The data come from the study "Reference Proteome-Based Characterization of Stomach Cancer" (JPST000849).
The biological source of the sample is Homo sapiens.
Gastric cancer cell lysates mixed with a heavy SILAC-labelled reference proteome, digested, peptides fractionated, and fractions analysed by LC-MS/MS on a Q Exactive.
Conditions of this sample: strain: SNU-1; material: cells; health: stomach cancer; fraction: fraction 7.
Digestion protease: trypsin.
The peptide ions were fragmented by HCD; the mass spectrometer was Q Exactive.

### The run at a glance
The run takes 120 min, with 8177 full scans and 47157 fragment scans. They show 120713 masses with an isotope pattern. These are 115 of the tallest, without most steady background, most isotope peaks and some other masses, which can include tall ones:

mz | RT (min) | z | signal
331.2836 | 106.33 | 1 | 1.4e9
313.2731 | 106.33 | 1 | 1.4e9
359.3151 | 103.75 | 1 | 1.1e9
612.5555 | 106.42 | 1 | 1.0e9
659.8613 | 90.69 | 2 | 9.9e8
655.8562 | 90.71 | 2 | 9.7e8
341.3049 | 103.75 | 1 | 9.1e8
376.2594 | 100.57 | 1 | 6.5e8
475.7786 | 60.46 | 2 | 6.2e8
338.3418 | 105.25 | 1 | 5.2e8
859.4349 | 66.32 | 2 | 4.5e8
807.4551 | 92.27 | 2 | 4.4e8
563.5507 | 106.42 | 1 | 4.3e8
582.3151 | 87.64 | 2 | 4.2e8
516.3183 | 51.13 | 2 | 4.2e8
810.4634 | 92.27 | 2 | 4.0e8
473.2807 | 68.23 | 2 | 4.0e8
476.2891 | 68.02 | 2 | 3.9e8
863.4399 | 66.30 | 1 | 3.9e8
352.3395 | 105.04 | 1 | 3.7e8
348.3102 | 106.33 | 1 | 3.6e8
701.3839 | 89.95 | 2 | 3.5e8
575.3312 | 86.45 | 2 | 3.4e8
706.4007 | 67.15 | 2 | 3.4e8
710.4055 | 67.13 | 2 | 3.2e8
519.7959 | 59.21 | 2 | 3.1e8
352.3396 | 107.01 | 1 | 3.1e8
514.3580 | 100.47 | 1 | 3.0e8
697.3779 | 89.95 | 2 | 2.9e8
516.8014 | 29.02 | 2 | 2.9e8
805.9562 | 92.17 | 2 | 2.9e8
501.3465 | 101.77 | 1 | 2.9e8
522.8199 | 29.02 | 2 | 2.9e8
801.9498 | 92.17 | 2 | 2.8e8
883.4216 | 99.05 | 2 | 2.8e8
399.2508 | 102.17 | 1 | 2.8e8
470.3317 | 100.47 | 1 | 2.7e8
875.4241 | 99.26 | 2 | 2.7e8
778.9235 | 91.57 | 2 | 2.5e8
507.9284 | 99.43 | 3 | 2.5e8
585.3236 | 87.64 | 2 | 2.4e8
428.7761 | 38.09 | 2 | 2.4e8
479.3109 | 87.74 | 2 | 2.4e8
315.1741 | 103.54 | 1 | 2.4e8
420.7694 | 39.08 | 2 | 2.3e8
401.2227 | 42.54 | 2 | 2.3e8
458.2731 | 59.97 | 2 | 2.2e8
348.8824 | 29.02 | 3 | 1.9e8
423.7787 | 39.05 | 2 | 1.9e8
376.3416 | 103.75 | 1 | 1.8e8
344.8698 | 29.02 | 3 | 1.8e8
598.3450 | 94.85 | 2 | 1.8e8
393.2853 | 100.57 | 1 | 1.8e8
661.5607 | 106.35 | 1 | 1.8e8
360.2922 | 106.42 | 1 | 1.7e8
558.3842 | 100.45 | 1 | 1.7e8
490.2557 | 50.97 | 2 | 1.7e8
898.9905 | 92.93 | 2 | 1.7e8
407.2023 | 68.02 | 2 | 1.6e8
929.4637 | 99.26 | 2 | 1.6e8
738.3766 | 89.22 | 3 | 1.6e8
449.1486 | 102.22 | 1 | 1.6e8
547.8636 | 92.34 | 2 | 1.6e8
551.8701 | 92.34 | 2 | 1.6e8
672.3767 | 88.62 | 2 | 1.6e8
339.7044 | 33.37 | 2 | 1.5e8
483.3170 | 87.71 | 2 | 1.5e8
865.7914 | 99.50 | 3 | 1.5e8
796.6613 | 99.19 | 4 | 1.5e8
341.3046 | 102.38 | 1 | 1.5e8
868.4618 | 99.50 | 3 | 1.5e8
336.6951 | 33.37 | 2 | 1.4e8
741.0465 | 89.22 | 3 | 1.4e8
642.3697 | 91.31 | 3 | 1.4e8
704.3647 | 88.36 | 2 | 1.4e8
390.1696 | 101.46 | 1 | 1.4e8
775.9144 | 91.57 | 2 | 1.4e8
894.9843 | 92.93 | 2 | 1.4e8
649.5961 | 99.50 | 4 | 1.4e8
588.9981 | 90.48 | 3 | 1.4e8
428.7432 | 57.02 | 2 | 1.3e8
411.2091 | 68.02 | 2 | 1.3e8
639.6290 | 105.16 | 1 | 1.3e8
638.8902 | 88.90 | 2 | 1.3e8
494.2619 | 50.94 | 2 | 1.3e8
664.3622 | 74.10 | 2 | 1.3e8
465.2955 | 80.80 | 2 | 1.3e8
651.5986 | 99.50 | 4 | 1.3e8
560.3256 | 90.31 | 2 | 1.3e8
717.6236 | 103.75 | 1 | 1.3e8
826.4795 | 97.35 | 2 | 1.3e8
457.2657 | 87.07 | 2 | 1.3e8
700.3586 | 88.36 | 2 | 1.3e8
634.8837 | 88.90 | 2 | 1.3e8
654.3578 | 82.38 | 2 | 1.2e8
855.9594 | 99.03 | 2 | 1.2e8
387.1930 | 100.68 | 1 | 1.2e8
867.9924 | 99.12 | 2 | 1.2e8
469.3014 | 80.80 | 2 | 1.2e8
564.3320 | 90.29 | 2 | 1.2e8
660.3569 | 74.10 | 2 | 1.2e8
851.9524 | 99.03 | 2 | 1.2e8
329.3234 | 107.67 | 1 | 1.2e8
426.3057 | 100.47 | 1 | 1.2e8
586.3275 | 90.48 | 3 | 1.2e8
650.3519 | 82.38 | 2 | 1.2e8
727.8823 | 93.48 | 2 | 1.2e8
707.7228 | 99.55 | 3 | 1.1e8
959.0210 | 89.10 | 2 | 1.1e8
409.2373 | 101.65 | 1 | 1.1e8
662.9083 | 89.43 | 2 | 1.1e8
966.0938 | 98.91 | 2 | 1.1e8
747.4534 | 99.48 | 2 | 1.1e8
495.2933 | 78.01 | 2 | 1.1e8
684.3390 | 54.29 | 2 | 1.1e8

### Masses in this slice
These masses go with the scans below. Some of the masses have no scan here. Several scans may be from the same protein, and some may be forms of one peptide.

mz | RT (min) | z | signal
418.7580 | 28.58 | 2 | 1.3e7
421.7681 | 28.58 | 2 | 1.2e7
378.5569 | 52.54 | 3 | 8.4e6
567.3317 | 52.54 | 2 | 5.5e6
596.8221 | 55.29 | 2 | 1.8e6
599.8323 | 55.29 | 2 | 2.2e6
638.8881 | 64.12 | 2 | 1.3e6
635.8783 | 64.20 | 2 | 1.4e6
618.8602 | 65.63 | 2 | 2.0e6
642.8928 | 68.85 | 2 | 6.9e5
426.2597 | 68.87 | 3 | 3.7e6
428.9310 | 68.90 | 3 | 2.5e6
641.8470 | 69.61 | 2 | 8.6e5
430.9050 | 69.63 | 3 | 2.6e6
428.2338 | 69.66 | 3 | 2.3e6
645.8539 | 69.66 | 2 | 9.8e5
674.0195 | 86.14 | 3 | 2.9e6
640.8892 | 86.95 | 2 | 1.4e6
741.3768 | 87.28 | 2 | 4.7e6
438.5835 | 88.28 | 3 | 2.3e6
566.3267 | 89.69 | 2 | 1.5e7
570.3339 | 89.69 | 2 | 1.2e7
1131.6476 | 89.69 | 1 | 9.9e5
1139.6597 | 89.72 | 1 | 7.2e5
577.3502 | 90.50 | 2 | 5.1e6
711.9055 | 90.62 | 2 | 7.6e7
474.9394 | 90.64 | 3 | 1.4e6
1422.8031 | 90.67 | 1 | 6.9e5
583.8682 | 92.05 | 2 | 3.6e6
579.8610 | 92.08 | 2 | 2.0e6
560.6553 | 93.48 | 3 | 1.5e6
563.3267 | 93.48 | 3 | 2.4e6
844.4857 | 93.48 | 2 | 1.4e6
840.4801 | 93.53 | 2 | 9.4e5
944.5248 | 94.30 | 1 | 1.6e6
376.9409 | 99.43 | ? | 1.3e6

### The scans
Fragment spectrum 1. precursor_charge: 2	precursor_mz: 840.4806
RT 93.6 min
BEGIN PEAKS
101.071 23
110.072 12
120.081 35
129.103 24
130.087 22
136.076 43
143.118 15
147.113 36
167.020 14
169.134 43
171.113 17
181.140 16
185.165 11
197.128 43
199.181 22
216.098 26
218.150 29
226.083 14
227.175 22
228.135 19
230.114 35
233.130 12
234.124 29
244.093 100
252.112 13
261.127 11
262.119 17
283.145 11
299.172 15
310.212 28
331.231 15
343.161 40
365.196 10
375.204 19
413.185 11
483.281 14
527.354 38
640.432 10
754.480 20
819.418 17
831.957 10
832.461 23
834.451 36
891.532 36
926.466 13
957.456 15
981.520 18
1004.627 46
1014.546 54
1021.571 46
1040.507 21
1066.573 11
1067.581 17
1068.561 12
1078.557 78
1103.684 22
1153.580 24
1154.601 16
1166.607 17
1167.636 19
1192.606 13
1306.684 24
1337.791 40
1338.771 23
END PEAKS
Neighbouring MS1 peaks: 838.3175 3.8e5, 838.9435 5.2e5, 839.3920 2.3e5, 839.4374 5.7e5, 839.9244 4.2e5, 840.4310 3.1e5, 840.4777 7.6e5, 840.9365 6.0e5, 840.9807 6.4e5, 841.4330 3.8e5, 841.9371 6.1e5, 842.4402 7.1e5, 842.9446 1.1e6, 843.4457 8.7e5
Matches:
* NEVSFVIHNLPVLAK - secure
Ions assigned:
147.11 y1
218.15 y2
331.23 y3
527.35 y5
640.43 y6
754.48 y7
891.53 y8
1004.63 y9
1103.68 y10
1337.79 y12
244.09 b2
343.16 b3
926.47 b8
1040.51 b9
1153.58 b10
129.10 y1-H2O
130.09 y1-NH3
226.08 b2-H2O
216.10 a2
831.96 precursor-NH3²⁺
310.21 int. LPV
110.07 immonium H
120.08 immonium F

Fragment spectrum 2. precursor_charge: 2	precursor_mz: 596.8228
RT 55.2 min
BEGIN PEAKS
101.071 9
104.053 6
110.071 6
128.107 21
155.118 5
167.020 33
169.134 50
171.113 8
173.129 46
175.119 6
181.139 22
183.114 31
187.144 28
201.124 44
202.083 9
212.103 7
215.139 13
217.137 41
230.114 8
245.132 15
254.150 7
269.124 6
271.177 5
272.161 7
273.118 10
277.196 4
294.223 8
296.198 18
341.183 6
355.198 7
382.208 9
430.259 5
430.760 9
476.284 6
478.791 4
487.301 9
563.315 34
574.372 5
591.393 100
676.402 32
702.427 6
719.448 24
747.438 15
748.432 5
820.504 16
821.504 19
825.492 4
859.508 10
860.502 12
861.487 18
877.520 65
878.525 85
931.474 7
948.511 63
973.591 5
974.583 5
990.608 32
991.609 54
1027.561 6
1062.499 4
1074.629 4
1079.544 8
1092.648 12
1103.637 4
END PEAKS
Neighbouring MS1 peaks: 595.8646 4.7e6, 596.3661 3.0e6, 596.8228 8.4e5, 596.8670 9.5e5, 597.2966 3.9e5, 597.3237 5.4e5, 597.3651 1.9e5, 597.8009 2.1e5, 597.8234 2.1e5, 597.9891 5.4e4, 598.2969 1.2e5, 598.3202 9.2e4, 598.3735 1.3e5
Matches:
* LMSNALSTVTR - secure
Ions assigned:
175.12 y1
476.28 y4
563.32 y5
676.40 y6
747.44 y7
861.49 y8
948.51 y9
1079.54 y10
245.13 b2
217.14 a2
254.15 int. ALS-H2O
272.16 int. ALS
273.12 int. SNA
104.05 immonium M

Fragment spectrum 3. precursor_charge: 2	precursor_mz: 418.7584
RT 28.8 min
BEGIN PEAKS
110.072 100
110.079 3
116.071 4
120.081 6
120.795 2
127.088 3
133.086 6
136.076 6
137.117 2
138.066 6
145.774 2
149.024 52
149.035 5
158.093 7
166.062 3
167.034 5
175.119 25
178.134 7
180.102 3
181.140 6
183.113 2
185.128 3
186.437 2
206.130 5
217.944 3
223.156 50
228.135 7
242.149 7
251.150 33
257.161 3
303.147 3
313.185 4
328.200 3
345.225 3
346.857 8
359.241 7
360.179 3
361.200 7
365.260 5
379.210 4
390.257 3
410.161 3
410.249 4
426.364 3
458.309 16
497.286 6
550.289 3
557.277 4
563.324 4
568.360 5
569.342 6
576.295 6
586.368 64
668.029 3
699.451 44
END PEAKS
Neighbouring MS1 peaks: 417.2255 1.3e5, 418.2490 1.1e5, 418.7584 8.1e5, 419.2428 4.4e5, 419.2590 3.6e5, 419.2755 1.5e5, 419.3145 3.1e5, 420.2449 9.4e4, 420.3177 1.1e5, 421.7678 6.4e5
Matches:
* HLQLAVR - secure
Ions assigned:
175.12 y1
345.23 y3
458.31 y4
586.37 y5
699.45 y6
251.15 b2
379.21 b3
158.09 y1-NH3
257.16 y2-NH3
328.20 y3-NH3
569.34 y5-NH3
361.20 b3-H2O
223.16 a2
410.25 precursor-NH3²⁺
185.13 int. LA
242.15 int. LQ
313.19 int. QLA
110.07 immonium H

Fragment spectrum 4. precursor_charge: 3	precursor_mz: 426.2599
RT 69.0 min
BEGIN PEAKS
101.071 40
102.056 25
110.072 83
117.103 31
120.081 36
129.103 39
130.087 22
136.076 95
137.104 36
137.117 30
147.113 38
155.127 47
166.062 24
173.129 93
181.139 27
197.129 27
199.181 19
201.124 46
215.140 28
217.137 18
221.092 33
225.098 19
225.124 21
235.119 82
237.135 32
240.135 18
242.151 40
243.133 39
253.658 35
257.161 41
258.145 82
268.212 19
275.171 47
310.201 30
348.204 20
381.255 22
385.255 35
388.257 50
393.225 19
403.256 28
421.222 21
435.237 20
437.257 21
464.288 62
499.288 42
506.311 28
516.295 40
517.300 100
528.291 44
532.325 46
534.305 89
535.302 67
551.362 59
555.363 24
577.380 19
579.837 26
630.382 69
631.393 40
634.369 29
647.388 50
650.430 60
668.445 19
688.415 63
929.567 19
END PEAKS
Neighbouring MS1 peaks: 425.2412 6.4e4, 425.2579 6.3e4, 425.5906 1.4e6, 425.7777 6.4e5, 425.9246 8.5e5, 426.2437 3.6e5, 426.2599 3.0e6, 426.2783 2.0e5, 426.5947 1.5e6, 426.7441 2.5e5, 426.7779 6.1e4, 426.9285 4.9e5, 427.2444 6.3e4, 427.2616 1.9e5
Matches:
* LPHSVLLEIQK - secure
Ions assigned:
147.11 y1
275.17 y2
388.26 y3
517.30 y4
630.38 y5
929.57 y8
348.20 b3
435.24 b4
534.31 b5
647.39 b6
129.10 y1-H2O
130.09 y1-NH3
257.16 y2-H2O
258.15 y2-NH3
499.29 y4-H2O
516.30 b5-H2O
506.31 a5
421.22 int. PHSV
101.07 immonium Q
102.06 immonium E
110.07 immonium H

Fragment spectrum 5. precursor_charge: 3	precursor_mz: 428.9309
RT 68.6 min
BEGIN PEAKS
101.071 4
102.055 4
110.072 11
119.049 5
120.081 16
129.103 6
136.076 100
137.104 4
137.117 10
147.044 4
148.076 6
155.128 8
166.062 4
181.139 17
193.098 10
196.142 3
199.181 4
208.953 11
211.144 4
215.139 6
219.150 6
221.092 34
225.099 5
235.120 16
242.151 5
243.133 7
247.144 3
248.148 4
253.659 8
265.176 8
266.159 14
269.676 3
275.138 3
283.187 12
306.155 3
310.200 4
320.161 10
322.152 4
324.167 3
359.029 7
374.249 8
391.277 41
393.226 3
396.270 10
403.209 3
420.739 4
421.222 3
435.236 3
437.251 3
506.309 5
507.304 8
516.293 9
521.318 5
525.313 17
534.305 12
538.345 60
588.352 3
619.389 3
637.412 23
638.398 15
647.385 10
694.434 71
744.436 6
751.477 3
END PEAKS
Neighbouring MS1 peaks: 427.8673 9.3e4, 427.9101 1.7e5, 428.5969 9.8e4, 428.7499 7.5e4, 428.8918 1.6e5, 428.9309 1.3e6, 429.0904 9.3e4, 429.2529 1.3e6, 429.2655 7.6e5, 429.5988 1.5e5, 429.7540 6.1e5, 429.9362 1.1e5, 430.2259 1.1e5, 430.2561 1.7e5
Relative to scan 4, this peptide measures about 8.01 Da heavier. The peaks in common include scan 4's b4, b5 and b6. Shifted by that mass: that scan's y1 to 155.13, y2 to 283.19, y3 to 396.27, y4 to 525.31, y5 to 638.40.
Matches:
* LPHSVLLEIQK(+8.01) - secure
Ions assigned:
155.13 y1
283.19 y2
396.27 y3
525.31 y4
638.40 y5
751.48 y6
211.14 b2
435.24 b4
534.31 b5
647.39 b6
137.12 y1-H2O
265.18 y2-H2O
266.16 y2-NH3
507.30 y4-H2O
516.29 b5-H2O
506.31 a5
619.39 a6
101.07 immonium Q
102.06 immonium E
110.07 immonium H

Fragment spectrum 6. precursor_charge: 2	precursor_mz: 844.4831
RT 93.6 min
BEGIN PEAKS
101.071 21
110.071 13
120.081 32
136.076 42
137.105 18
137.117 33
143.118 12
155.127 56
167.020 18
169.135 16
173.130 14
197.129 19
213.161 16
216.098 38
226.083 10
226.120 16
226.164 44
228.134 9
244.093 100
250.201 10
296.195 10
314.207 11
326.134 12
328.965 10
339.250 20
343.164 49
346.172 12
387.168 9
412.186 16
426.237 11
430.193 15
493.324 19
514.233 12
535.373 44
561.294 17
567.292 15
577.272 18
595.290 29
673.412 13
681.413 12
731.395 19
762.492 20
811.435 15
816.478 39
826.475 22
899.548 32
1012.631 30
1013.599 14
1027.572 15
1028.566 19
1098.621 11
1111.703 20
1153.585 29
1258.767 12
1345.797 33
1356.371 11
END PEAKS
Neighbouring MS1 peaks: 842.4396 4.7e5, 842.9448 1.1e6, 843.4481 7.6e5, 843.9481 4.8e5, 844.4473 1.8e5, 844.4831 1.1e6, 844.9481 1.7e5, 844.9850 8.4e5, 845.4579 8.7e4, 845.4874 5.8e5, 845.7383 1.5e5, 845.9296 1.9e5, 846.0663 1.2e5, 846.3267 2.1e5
Relative to scan 1, this peptide measures about 8.01 Da heavier. Shared peaks include scan 1's b2, b3 and b10. Moved by the same mass: that scan's y7 to 762.49, y8 to 899.55, y9 to 1012.63, y10 to 1111.70, y12 to 1345.80.
Matches:
* NEVSFVIHNLPVLAK(+8.01) - secure
Ions assigned:
155.13 y1
226.16 y2
339.25 y3
535.37 y5
762.49 y7
899.55 y8
1012.63 y9
1111.70 y10
1258.77 y11
1345.80 y12
673.41 y12²⁺
244.09 b2
343.16 b3
430.19 b4
577.27 b5
1153.59 b10
137.12 y1-H2O
226.08 b2-H2O
326.13 b3-NH3
412.19 b4-H2O
216.10 a2
169.14 int. PV-CO
197.13 int. PV
213.16 int. VI
228.13 int. NL
110.07 immonium H
120.08 immonium F

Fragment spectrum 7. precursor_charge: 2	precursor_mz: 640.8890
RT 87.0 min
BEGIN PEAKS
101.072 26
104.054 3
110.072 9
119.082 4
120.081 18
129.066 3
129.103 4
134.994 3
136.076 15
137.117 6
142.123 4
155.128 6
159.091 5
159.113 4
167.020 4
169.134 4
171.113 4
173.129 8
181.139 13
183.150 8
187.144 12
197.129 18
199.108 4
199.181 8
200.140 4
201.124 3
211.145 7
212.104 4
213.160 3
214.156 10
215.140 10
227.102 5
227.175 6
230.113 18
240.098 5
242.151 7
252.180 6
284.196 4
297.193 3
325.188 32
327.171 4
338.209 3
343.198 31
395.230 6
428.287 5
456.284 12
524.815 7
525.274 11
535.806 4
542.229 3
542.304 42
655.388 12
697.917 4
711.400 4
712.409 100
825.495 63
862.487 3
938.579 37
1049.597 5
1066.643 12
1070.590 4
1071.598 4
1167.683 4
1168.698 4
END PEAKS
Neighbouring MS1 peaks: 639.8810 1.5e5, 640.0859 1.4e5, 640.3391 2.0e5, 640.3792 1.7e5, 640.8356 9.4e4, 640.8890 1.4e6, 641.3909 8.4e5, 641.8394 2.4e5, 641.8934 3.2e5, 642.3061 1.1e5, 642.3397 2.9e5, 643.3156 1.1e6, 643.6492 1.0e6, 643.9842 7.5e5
Matches:
* ITQLLGLPTYR(+6.02) - secure
Ions assigned:
181.14 y1
542.30 y4
655.39 y5
712.41 y6
825.50 y7
938.58 y8
1066.64 y9
1167.68 y10
215.14 b2
343.20 b3
456.28 b4
525.27 y4-NH3
524.82 y9-H2O²⁺
197.13 b2-H2O
325.19 b3-H2O
187.14 a2
428.29 a4
171.11 int. LG
183.15 int. LP-CO
199.11 int. PT
199.18 int. LL-CO
211.15 int. LP
212.10 int. TQ-H2O
214.16 int. QL-CO
227.18 int. LL
230.11 int. TQ
242.15 int. QL
284.20 int. LLG
101.07 immonium Q
136.08 immonium Y

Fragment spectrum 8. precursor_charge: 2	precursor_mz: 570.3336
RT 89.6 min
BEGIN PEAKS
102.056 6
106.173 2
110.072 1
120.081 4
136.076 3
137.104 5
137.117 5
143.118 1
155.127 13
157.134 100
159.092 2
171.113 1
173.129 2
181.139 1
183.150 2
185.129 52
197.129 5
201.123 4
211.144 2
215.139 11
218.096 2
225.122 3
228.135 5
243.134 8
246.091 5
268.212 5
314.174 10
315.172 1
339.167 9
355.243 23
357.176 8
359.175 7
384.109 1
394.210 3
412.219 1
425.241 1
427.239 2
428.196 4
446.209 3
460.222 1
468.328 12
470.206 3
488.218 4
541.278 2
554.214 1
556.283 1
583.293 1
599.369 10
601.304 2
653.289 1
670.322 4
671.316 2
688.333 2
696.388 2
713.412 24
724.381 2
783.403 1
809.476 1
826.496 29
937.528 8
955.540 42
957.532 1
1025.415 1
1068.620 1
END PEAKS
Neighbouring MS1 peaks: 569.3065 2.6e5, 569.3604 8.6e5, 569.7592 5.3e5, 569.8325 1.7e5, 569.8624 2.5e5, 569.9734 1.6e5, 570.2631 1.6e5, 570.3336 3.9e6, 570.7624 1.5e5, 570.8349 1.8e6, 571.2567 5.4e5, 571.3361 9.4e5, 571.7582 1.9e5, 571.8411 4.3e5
Matches:
* ALELNMLSLK(+8.01) - secure
Ions assigned:
155.13 y1
268.21 y2
355.24 y3
468.33 y4
599.37 y5
713.41 y6
826.50 y7
955.54 y8
1068.62 y9
185.13 b2
314.17 b3
137.12 y1-H2O
696.39 y6-NH3
809.48 y7-NH3
937.53 y8-H2O
157.13 a2
173.13 int. LS-CO
201.12 int. LS
215.14 int. LE-CO
218.10 int. NM-CO
225.12 int. LE-H2O
228.14 int. LN
243.13 int. LE
246.09 int. NM
339.17 int. ELN-H2O
357.18 int. ELN
359.18 int. LNM
446.21 int. NMLS
488.22 int. ELNM
102.06 immonium E

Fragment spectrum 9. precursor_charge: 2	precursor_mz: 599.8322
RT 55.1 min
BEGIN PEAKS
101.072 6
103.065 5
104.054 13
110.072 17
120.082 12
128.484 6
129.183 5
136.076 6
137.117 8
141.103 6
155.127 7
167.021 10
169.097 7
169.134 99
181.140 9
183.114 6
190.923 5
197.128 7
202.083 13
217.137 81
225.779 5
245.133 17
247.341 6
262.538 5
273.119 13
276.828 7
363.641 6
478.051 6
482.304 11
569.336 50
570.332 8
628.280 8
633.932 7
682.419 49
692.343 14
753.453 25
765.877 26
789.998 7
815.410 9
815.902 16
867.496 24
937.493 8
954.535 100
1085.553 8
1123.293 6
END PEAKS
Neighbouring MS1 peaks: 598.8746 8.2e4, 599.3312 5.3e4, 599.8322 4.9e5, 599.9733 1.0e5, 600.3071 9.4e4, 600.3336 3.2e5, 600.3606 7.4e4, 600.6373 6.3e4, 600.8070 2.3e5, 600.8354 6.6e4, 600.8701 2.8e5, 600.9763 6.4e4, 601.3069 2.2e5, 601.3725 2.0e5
Against scan 2, the neutral mass is about 6.02 Da heavier. The peaks in common include that scan's b2. Shifted by that mass: that scan's y1 to 181.14, y4 to 482.30, y5 to 569.34, y6 to 682.42, y7 to 753.45.
Matches:
* LMSNALSTVTR(+6.02) - secure
Ions assigned:
181.14 y1
482.30 y4
569.34 y5
682.42 y6
753.45 y7
867.50 y8
954.54 y9
245.13 b2
217.14 a2
202.08 int. SN
273.12 int. SNA
104.05 immonium M

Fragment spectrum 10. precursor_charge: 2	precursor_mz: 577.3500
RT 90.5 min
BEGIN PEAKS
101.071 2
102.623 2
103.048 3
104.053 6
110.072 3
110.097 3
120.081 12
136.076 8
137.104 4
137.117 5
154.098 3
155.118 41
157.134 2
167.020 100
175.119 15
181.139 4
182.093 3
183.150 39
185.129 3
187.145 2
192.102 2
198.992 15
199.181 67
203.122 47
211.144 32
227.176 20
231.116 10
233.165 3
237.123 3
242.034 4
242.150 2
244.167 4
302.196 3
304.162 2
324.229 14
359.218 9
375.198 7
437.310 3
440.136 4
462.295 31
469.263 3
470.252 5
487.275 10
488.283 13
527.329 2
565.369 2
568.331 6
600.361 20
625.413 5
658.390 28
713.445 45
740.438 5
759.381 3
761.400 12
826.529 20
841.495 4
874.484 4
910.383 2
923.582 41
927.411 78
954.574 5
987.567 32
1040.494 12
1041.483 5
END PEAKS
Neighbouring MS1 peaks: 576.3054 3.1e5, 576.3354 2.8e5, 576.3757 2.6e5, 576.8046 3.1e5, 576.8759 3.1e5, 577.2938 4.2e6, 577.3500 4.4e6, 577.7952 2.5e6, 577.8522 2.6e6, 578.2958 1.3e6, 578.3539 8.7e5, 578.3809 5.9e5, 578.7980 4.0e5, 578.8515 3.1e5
Matches:
* VMPLIIQGFK(+8.01) - secure
Ions assigned:
302.20 y2
359.22 y3
487.28 y4
600.36 y5
713.45 y6
826.53 y7
923.58 y8
462.30 y8²⁺
231.12 b2
137.12 y1-H2O
469.26 y4-H2O
470.25 y4-NH3
203.12 a2
324.23 int. PLI
437.31 int. PLII
565.37 int. PLIIQ
101.07 immonium Q
104.05 immonium M
120.08 immonium F

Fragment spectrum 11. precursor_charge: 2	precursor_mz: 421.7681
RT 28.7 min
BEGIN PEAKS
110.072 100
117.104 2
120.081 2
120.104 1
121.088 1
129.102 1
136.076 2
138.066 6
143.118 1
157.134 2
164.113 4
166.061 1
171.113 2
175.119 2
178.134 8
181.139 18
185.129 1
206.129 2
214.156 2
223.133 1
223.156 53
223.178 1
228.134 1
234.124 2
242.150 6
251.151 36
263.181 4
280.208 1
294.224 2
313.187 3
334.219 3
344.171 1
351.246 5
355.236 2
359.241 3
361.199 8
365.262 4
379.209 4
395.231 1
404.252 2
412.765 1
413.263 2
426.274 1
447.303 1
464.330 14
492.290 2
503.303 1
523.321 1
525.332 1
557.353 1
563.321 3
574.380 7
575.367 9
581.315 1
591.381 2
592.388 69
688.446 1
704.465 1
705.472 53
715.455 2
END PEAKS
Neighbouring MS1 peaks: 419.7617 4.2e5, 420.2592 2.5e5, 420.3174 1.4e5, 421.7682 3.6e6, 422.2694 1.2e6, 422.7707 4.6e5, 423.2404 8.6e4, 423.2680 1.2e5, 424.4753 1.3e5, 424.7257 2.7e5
Compared with scan 3, the neutral mass is about 6.02 Da heavier. The peaks in common include that scan's b2 and b3. Moved by the same mass: that scan's y1 to 181.14, y3 to 351.25, y4 to 464.33, y5 to 592.39, y6 to 705.47.
Matches:
* HLQLAVR(+6.02) - secure
Ions assigned:
181.14 y1
280.21 y2
351.25 y3
464.33 y4
592.39 y5
705.47 y6
251.15 b2
379.21 b3
492.29 b4
164.11 y1-NH3
263.18 y2-NH3
334.22 y3-NH3
447.30 y4-NH3
575.37 y5-NH3
688.45 y6-NH3
361.20 b3-H2O
223.16 a2
412.77 precursor-H2O²⁺
143.12 int. AV-CO
157.13 int. LA-CO
171.11 int. AV
185.13 int. LA
214.16 int. LQ-CO
242.15 int. LQ
313.19 int. QLA
355.24 int. LQL
426.27 int. LQLA
110.07 immonium H

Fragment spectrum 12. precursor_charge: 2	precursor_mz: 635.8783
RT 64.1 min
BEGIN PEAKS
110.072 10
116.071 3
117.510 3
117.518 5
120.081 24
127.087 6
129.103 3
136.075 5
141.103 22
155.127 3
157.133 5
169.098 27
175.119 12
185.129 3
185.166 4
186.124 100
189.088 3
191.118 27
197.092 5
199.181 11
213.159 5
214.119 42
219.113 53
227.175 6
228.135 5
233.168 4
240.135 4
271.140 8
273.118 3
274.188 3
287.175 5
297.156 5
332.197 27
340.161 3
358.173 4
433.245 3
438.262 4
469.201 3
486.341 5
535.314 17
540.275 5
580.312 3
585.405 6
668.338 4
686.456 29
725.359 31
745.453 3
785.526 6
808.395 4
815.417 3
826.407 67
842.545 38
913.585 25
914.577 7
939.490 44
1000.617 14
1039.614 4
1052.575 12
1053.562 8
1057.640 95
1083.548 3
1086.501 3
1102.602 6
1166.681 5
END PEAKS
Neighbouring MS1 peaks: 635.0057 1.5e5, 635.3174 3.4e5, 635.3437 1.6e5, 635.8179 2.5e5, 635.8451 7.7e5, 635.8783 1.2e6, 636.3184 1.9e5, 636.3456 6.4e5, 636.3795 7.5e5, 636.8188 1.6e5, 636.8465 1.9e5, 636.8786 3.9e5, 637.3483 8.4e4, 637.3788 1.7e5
Matches:
* NVGSAGVTVVIVR - secure
Ions assigned:
175.12 y1
274.19 y2
486.34 y4
585.41 y5
686.46 y6
785.53 y7
842.55 y8
913.59 y9
1000.62 y10
1057.64 y11
214.12 b2
271.14 b3
358.17 b4
197.09 b2-NH3
340.16 b4-H2O
469.20 b6-NH3
668.34 b8-H2O
186.12 a2
185.17 int. VI-CO
213.16 int. VI
228.14 int. AGV
273.12 int. GSAG
Likely co-fragmented peptide: AFIITGQTYTR (2+, m/z 635.84): b2 219.11, b3 332.20, y4 540.28, y6 725.36, y7 826.41, y8 939.49, y9 1052.58

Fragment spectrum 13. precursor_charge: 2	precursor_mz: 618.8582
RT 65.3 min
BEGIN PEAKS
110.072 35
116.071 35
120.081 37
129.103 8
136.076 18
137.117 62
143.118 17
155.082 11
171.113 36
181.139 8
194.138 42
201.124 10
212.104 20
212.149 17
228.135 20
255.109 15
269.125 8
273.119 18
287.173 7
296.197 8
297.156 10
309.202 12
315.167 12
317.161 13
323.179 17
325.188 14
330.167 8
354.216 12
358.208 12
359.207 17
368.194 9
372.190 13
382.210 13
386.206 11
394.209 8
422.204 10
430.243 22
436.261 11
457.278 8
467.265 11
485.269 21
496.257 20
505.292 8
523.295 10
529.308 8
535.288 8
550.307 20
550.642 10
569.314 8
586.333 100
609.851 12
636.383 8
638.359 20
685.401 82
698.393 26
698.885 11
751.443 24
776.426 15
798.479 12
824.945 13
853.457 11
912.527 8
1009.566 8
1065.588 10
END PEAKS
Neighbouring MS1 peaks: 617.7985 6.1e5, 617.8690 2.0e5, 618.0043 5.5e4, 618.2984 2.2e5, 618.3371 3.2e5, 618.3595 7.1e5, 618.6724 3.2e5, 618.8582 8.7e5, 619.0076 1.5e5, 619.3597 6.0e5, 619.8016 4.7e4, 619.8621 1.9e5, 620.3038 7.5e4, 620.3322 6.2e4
Matches:
* GLGPNLVGVAPSR - secure
Ions assigned:
359.21 y3
430.24 y4
529.31 y5
586.33 y6
685.40 y7
798.48 y8
912.53 y9
1009.57 y10
505.29 y10²⁺
171.11 b2
228.14 b3
325.19 b4
569.31 y6-NH3
422.20 b5-NH3
535.29 b6-NH3
143.12 a2
609.85 precursor-H2O²⁺
269.13 int. GPN
382.21 int. LGPN

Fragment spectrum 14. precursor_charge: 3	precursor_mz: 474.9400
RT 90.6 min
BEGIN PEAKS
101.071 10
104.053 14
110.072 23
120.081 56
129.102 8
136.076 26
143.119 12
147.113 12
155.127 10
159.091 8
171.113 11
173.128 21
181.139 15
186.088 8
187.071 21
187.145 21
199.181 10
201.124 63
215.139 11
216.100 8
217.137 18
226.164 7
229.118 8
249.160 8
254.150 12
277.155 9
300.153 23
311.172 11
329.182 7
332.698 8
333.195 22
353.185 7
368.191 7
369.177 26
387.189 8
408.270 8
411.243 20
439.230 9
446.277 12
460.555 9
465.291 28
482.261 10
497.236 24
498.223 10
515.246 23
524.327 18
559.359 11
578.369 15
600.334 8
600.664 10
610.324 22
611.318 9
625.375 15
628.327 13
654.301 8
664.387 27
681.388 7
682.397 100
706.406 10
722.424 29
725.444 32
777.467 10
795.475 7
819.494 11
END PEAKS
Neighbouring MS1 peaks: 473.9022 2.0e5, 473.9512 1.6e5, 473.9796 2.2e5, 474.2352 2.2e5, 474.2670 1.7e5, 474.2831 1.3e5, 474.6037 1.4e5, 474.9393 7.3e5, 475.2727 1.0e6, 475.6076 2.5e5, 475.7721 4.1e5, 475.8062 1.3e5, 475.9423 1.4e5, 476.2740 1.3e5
Matches:
* QSLGELIGTLNAAK(+8.01) - secure
Ions assigned:
155.13 y1
226.16 y2
411.24 y4
524.33 y5
625.38 y6
682.40 y7
795.48 y8
216.10 b2
329.18 b3
515.25 b5
628.33 b6
664.39 y7-H2O
332.70 y7-H2O²⁺
777.47 y8-H2O
446.28 y9-NH3²⁺
311.17 b3-H2O
368.19 b4-H2O
369.18 b4-NH3
497.24 b5-H2O
498.22 b5-NH3
610.32 b6-H2O
101.07 a1
600.33 a6
143.12 int. LG-CO
171.11 int. LG
173.13 int. SL-CO
186.09 int. NA
187.07 int. GE
187.15 int. TL-CO
201.12 int. SL
215.14 int. TL
300.15 int. LGE
387.19 int. SLGE

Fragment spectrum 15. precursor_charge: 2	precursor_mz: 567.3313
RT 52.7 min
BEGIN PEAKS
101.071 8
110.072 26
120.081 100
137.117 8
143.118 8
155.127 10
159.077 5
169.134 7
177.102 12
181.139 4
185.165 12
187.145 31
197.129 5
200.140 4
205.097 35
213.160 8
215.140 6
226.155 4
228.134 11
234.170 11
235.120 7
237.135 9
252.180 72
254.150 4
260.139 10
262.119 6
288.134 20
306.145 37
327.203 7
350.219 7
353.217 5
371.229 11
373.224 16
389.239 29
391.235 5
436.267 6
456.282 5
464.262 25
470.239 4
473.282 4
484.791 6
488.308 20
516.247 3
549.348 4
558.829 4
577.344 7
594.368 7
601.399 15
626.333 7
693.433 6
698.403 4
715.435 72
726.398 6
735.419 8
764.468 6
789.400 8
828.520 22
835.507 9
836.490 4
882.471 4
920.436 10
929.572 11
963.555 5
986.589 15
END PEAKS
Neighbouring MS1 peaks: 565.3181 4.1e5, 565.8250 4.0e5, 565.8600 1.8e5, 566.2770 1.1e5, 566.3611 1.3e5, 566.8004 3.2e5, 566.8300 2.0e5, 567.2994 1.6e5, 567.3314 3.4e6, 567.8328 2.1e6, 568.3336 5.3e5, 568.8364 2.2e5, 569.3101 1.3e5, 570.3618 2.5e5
Matches:
* FGTINIVHPK(+8.01) - secure
Ions assigned:
155.13 y1
252.18 y2
389.24 y3
488.31 y4
715.44 y6
828.52 y7
929.57 y8
986.59 y9
205.10 b2
306.15 b3
137.12 y1-H2O
234.17 y2-H2O
371.23 y3-H2O
698.40 y6-NH3
456.28 y8-H2O²⁺
484.79 y9-H2O²⁺
288.13 b3-H2O
516.25 b5-NH3
177.10 a2
159.08 int. GT
185.17 int. IV-CO
187.15 int. TI-CO
197.13 int. TI-H2O
200.14 int. IN-CO
213.16 int. IV
215.14 int. TI
228.13 int. IN
235.12 int. HP
237.14 int. VH
327.20 int. NIV
350.22 int. IVH
464.26 int. NIVH
110.07 immonium H
120.08 immonium F

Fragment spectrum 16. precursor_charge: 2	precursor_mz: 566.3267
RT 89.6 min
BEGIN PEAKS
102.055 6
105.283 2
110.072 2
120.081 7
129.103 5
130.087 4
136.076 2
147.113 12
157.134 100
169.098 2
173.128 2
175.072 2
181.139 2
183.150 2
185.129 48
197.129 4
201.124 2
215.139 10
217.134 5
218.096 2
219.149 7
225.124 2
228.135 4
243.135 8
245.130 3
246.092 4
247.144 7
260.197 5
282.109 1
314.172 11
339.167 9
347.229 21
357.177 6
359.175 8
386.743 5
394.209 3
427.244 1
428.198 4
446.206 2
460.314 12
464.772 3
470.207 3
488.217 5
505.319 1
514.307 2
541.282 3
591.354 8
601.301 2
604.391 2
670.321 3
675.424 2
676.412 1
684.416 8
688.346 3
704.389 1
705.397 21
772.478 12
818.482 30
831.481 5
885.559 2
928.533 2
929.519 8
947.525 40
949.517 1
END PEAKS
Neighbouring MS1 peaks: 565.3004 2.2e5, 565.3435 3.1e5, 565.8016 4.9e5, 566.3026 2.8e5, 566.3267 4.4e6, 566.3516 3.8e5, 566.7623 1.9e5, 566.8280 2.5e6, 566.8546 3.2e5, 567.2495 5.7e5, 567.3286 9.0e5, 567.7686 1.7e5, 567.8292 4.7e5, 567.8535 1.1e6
Compared with scan 8, this peptide measures about 8.01 Da lighter. Recurring here: scan 8's b2 and b3. Moved by the same mass: scan 8's y1 to 147.11, y2 to 260.20, y3 to 347.23, y4 to 460.31, y5 to 591.35.
Matches:
* ALELNMLSLK - secure
Ions assigned:
147.11 y1
260.20 y2
347.23 y3
460.31 y4
591.35 y5
705.40 y6
818.48 y7
947.53 y8
185.13 b2
314.17 b3
129.10 y1-H2O
130.09 y1-NH3
929.52 y8-H2O
157.13 a2
173.13 int. LS-CO
201.12 int. LS
215.14 int. LE-CO
218.10 int. NM-CO
225.12 int. LE-H2O
228.14 int. LN
243.14 int. LE
245.13 int. ML
246.09 int. NM
339.17 int. ELN-H2O
357.18 int. ELN
359.18 int. LNM
446.21 int. NMLS
488.22 int. ELNM
102.06 immonium E

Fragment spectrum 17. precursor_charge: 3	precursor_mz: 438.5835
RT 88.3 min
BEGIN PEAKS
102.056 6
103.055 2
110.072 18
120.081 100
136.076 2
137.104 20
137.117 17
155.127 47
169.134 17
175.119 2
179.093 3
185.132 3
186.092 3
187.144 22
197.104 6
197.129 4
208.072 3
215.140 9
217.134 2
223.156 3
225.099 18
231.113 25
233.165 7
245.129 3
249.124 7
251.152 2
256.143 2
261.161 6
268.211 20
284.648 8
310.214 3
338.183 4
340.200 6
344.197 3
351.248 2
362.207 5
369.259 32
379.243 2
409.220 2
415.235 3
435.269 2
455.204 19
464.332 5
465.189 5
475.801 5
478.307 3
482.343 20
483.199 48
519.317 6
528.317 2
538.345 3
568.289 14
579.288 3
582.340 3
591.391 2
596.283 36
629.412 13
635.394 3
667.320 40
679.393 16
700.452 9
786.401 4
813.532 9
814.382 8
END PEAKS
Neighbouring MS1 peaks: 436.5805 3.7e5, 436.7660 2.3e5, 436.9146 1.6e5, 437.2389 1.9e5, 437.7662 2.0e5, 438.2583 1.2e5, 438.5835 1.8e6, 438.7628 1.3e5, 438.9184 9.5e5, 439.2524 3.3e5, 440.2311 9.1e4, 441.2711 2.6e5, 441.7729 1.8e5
Matches:
* EFSHIAFLTIK(+8.01) - secure
Ions assigned:
155.13 y1
268.21 y2
369.26 y3
185.13 y3²⁺
482.34 y4
629.41 y5
700.45 y6
813.53 y7
475.80 y8²⁺
519.32 y9²⁺
137.12 y1-H2O
351.25 y3-H2O
464.33 y4-H2O
233.17 y4-NH3²⁺
483.20 b4-H2O
596.28 b5-H2O
667.32 b6-H2O
814.38 b7-H2O
102.06 a1
249.12 a2
187.14 int. LT-CO
197.10 int. SH-CO
197.13 int. LT-H2O
215.14 int. LT
223.16 int. HI-CO
225.10 int. SH
251.15 int. HI
261.16 int. FL
338.18 int. SHI
344.20 int. FLT-H2O
362.21 int. FLT
409.22 int. SHIA
110.07 immonium H
120.08 immonium F

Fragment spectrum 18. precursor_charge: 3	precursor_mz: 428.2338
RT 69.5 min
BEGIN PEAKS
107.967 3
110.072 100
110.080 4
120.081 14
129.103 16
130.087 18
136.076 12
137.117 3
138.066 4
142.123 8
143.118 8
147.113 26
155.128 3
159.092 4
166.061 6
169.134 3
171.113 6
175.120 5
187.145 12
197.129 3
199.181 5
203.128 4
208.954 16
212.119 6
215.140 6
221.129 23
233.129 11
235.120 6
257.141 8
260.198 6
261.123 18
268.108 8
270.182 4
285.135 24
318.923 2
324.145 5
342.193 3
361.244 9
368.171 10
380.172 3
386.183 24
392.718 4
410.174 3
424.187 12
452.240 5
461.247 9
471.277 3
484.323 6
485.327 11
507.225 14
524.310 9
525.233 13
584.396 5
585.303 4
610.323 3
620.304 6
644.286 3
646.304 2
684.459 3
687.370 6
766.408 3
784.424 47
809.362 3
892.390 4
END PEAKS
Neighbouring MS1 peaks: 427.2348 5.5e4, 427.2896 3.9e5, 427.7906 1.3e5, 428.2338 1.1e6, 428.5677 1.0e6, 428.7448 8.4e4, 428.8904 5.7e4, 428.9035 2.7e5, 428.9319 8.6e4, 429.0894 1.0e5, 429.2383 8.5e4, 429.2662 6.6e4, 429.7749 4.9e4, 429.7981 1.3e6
Matches:
* ITFHPYYTIK - secure
Ions assigned:
147.11 y1
260.20 y2
361.24 y3
524.31 y4
687.37 y5
784.42 y6
392.72 y6²⁺
461.25 y7²⁺
585.30 y9²⁺
215.14 b2
129.10 y1-H2O
130.09 y1-NH3
766.41 y6-H2O
452.24 y7-H2O²⁺
197.13 b2-H2O
187.15 a2
233.13 int. PY-CO
235.12 int. HP
257.14 int. FH-CO
261.12 int. PY
285.14 int. FH
368.17 int. TFH-H2O
386.18 int. TFH
424.19 int. PYY
525.23 int. PYYT
110.07 immonium H
120.08 immonium F
136.08 immonium Y

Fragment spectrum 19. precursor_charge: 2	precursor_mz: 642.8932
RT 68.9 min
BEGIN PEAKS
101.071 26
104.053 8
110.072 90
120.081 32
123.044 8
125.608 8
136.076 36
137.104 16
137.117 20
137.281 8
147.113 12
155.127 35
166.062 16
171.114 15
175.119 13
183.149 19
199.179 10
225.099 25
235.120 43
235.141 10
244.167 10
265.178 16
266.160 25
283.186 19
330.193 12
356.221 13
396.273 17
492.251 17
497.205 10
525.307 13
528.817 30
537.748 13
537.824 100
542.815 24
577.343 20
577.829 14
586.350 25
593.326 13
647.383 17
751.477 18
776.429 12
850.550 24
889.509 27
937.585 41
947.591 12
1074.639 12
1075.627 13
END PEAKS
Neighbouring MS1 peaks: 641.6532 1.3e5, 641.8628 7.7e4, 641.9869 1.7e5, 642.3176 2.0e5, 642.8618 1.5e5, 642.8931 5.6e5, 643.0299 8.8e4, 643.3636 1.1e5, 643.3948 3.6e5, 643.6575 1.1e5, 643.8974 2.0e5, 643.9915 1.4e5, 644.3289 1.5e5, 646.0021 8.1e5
The same neutral mass as scan 5, at another charge and at about the same time. The peaks in common include scan 5's b6, y1, y2, y3, y4 and y6.
Matches:
* LPHSVLLEIQK(+8.01) - secure
Ions assigned:
155.13 y1
283.19 y2
396.27 y3
525.31 y4
751.48 y6
850.55 y7
937.59 y8
1074.64 y9
537.82 y9²⁺
586.35 y10²⁺
647.38 b6
889.51 b8
137.12 y1-H2O
266.16 y2-NH3
528.82 y9-H2O²⁺
577.34 y10-H2O²⁺
577.83 y10-NH3²⁺
330.19 b3-H2O
183.15 a2
225.10 int. HS
235.12 int. PH
101.07 immonium Q
110.07 immonium H

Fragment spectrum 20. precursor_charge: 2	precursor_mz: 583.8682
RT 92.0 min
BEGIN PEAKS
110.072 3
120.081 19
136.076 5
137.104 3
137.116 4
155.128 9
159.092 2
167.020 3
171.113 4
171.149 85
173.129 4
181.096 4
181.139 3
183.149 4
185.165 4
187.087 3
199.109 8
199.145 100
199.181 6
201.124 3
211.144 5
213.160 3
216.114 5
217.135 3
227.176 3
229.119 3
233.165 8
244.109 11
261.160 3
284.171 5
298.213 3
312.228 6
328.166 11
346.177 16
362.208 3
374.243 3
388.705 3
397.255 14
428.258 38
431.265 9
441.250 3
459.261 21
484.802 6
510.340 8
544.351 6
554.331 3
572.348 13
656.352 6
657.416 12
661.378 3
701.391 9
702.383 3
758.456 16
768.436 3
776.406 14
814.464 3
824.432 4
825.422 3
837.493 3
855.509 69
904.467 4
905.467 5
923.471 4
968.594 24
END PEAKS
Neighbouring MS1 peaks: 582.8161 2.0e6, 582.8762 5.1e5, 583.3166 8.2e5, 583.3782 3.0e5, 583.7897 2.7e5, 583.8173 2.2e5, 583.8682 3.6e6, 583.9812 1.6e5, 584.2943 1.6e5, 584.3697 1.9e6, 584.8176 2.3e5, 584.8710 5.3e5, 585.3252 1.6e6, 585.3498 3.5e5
Matches:
* VVLPTFILEK(+8.01) - secure
Ions assigned:
155.13 y1
284.17 y2
397.26 y3
510.34 y4
758.46 y6
855.51 y7
428.26 y7²⁺
968.59 y8
484.80 y8²⁺
199.15 b2
312.23 b3
137.12 y1-H2O
837.49 y7-H2O
171.15 a2
171.11 int. PT-CO
181.10 int. PT-H2O
183.15 int. LP-CO
185.17 int. VL-CO
199.11 int. PT
199.18 int. IL-CO
211.14 int. LP
213.16 int. VL
227.18 int. IL
233.17 int. FI-CO
261.16 int. FI
328.17 int. PTF-H2O
346.18 int. PTF
362.21 int. TFI
374.24 int. FIL
459.26 int. LPTF
572.35 int. PTFIL
701.39 int. PTFILE
120.08 immonium F

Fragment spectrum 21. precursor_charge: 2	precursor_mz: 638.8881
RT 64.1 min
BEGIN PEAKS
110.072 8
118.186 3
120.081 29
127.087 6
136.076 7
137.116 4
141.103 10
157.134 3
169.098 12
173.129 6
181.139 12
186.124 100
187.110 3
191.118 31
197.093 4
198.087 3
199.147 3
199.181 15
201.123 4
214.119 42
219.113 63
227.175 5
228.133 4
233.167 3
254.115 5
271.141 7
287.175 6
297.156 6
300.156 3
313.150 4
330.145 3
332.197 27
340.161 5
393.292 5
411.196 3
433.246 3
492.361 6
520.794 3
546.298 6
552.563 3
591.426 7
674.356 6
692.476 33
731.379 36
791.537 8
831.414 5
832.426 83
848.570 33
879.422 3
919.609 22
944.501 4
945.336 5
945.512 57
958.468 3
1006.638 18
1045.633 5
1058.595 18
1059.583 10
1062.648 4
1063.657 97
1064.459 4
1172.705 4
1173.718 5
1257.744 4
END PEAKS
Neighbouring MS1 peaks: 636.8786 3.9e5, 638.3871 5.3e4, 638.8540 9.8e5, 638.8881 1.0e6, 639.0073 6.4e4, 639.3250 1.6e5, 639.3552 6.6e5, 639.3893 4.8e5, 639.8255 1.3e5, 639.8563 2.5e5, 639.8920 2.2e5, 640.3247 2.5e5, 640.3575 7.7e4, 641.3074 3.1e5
Against scan 12, the neutral mass is about 6.02 Da heavier. Recurring here: scan 12's b2 and b3. Moved by the same mass: scan 12's y1 to 181.14, y4 to 492.36, y5 to 591.43, y6 to 692.48, y7 to 791.54.
Matches:
* NVGSAGVTVVIVR(+6.02) - secure
Ions assigned:
181.14 y1
393.29 y3
492.36 y4
591.43 y5
692.48 y6
791.54 y7
848.57 y8
919.61 y9
1006.64 y10
1063.66 y11
214.12 b2
271.14 b3
197.09 b2-NH3
254.12 b3-NH3
340.16 b4-H2O
411.20 b5-H2O
186.12 a2
173.13 int. VT-CO
199.15 int. VV
201.12 int. VT
228.13 int. AGV

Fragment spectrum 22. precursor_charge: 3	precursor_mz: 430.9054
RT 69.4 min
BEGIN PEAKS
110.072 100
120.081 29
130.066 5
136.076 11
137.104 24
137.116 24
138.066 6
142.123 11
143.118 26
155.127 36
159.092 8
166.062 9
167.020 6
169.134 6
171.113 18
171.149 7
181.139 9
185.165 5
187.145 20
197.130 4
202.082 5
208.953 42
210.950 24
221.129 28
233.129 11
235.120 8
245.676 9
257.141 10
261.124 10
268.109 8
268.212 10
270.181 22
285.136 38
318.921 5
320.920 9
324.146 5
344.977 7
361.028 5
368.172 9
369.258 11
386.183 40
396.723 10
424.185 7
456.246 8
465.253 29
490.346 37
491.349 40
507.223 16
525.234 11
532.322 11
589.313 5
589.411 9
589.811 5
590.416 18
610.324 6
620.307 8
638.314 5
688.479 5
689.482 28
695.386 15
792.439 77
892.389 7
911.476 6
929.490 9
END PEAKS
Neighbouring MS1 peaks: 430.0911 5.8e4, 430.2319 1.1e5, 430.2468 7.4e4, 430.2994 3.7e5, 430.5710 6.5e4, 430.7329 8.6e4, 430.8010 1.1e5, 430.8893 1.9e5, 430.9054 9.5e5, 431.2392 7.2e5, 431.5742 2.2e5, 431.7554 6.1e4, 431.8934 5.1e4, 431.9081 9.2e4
Against scan 18, this peptide measures about 8.01 Da heavier. Moved by the same mass: that scan's y1 to 155.13, y2 to 268.21, y3 to 369.26, y4 to 532.32, y5 to 695.39.
Matches:
* ITFHPYYTIK(+8.01) - secure
Ions assigned:
155.13 y1
268.21 y2
369.26 y3
532.32 y4
695.39 y5
792.44 y6
396.72 y6²⁺
929.49 y7
465.25 y7²⁺
589.31 y9²⁺
137.12 y1-H2O
456.25 y7-H2O²⁺
197.13 b2-H2O
187.15 a2
368.17 int. TFH-H2O
386.18 int. TFH
424.19 int. PYY
525.23 int. PYYT
110.07 immonium H
120.08 immonium F
136.08 immonium Y
589.81 y9²⁺ M+1

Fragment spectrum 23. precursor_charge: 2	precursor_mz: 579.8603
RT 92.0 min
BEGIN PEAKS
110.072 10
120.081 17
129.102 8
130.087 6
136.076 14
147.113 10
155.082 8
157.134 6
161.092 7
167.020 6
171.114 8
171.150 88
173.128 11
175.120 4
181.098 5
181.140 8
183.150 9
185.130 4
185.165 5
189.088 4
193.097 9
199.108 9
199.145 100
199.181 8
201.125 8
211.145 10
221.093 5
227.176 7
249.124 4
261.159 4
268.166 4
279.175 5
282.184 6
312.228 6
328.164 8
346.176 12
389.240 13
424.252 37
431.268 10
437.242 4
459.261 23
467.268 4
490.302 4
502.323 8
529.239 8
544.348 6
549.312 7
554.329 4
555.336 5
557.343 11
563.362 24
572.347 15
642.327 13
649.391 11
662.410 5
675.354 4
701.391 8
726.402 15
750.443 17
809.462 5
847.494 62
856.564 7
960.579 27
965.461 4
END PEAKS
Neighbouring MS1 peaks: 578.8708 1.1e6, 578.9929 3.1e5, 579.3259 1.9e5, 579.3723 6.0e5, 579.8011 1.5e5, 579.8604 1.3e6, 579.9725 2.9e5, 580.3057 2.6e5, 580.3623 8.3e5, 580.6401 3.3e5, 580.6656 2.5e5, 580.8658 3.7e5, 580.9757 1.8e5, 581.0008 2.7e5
Relative to scan 20, this peptide measures about 8.02 Da lighter. Shared peaks include scan 20's b2 and b3. Moved by the same mass: scan 20's y1 to 147.11, y3 to 389.24, y4 to 502.32, y6 to 750.44, y7 to 847.49.
Matches:
* VVLPTFILEK - secure
Ions assigned:
147.11 y1
389.24 y3
502.32 y4
649.39 y5
750.44 y6
847.49 y7
424.25 y7²⁺
960.58 y8
199.15 b2
312.23 b3
129.10 y1-H2O
130.09 y1-NH3
171.15 a2
171.11 int. PT-CO
181.10 int. PT-H2O
183.15 int. LP-CO
199.11 int. PT
199.18 int. IL-CO
211.15 int. LP
227.18 int. IL
249.12 int. TF
261.16 int. FI
328.16 int. PTF-H2O
346.18 int. PTF
459.26 int. LPTF
572.35 int. PTFIL
701.39 int. PTFILE
120.08 immonium F

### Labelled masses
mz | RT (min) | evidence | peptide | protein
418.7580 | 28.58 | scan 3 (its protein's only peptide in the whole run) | HLQLAVR | H2AC21 (rests on one peptide)
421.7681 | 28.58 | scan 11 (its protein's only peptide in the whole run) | HLQLAVR(+6.02) | H2AC21 (rests on one peptide)
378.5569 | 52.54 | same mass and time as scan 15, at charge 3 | FGTINIVHPK(+8.01) | PSAT1
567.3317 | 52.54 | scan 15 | FGTINIVHPK(+8.01) | PSAT1
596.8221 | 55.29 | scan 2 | LMSNALSTVTR | MTCH1
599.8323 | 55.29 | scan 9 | LMSNALSTVTR(+6.02) | MTCH1
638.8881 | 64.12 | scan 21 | NVGSAGVTVVIVR(+6.02) | PSAT1
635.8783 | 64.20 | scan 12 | NVGSAGVTVVIVR | PSAT1
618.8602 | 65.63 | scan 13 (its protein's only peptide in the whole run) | GLGPNLVGVAPSR | SLC25A33 (or a close relative) (rests on one peptide)
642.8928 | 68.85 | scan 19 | LPHSVLLEIQK(+8.01) | PSAT1
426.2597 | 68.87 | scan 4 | LPHSVLLEIQK | PSAT1
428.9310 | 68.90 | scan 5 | LPHSVLLEIQK(+8.01) | PSAT1
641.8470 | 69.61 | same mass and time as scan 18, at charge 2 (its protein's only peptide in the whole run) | ITFHPYYTIK | MT-CYB (rests on one peptide)
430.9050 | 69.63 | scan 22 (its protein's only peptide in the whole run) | ITFHPYYTIK(+8.01) | MT-CYB (rests on one peptide)
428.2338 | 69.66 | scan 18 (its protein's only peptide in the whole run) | ITFHPYYTIK | MT-CYB (rests on one peptide)
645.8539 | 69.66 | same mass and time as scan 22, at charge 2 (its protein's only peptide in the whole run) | ITFHPYYTIK(+8.01) | MT-CYB (rests on one peptide)
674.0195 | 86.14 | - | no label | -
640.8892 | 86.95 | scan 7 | ITQLLGLPTYR(+6.02) | TBCD
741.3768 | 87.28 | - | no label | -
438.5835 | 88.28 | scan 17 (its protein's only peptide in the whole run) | EFSHIAFLTIK(+8.01) | CTSA (rests on one peptide)
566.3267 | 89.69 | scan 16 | ALELNMLSLK | PSAT1
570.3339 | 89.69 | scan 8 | ALELNMLSLK(+8.01) | PSAT1
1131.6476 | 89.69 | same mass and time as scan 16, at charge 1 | ALELNMLSLK | PSAT1
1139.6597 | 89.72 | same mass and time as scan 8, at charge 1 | ALELNMLSLK(+8.01) | PSAT1
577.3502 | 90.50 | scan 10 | VMPLIIQGFK(+8.01) | SEPHS1
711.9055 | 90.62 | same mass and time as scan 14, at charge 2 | QSLGELIGTLNAAK(+8.01) | TPI1
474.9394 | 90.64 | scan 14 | QSLGELIGTLNAAK(+8.01) | TPI1
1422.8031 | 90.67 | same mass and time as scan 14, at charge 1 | QSLGELIGTLNAAK(+8.01) | TPI1
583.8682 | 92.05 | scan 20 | VVLPTFILEK(+8.01) | OSBPL11 (or a close relative)
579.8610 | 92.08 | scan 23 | VVLPTFILEK | OSBPL11 (or a close relative)
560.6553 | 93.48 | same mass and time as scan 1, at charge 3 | NEVSFVIHNLPVLAK | SEPHS1
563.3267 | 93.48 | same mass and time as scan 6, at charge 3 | NEVSFVIHNLPVLAK(+8.01) | SEPHS1
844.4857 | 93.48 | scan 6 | NEVSFVIHNLPVLAK(+8.01) | SEPHS1
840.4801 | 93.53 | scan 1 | NEVSFVIHNLPVLAK | SEPHS1
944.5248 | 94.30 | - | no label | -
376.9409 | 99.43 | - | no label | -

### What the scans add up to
- Scans 1, 6 and 10: 2 peptides of Selenide, water dikinase 1 (SEPHS1, P49903). These scans cover residues 140-149 and 284-298 of its 392 residues.
- Scans 4, 5, 8, 12, 15, 16, 19 and 21: 4 peptides of Phosphoserine aminotransferase (PSAT1, Q9Y617). These scans cover residues 17-27, 118-127, 201-213 and 324-333 of its 370 residues.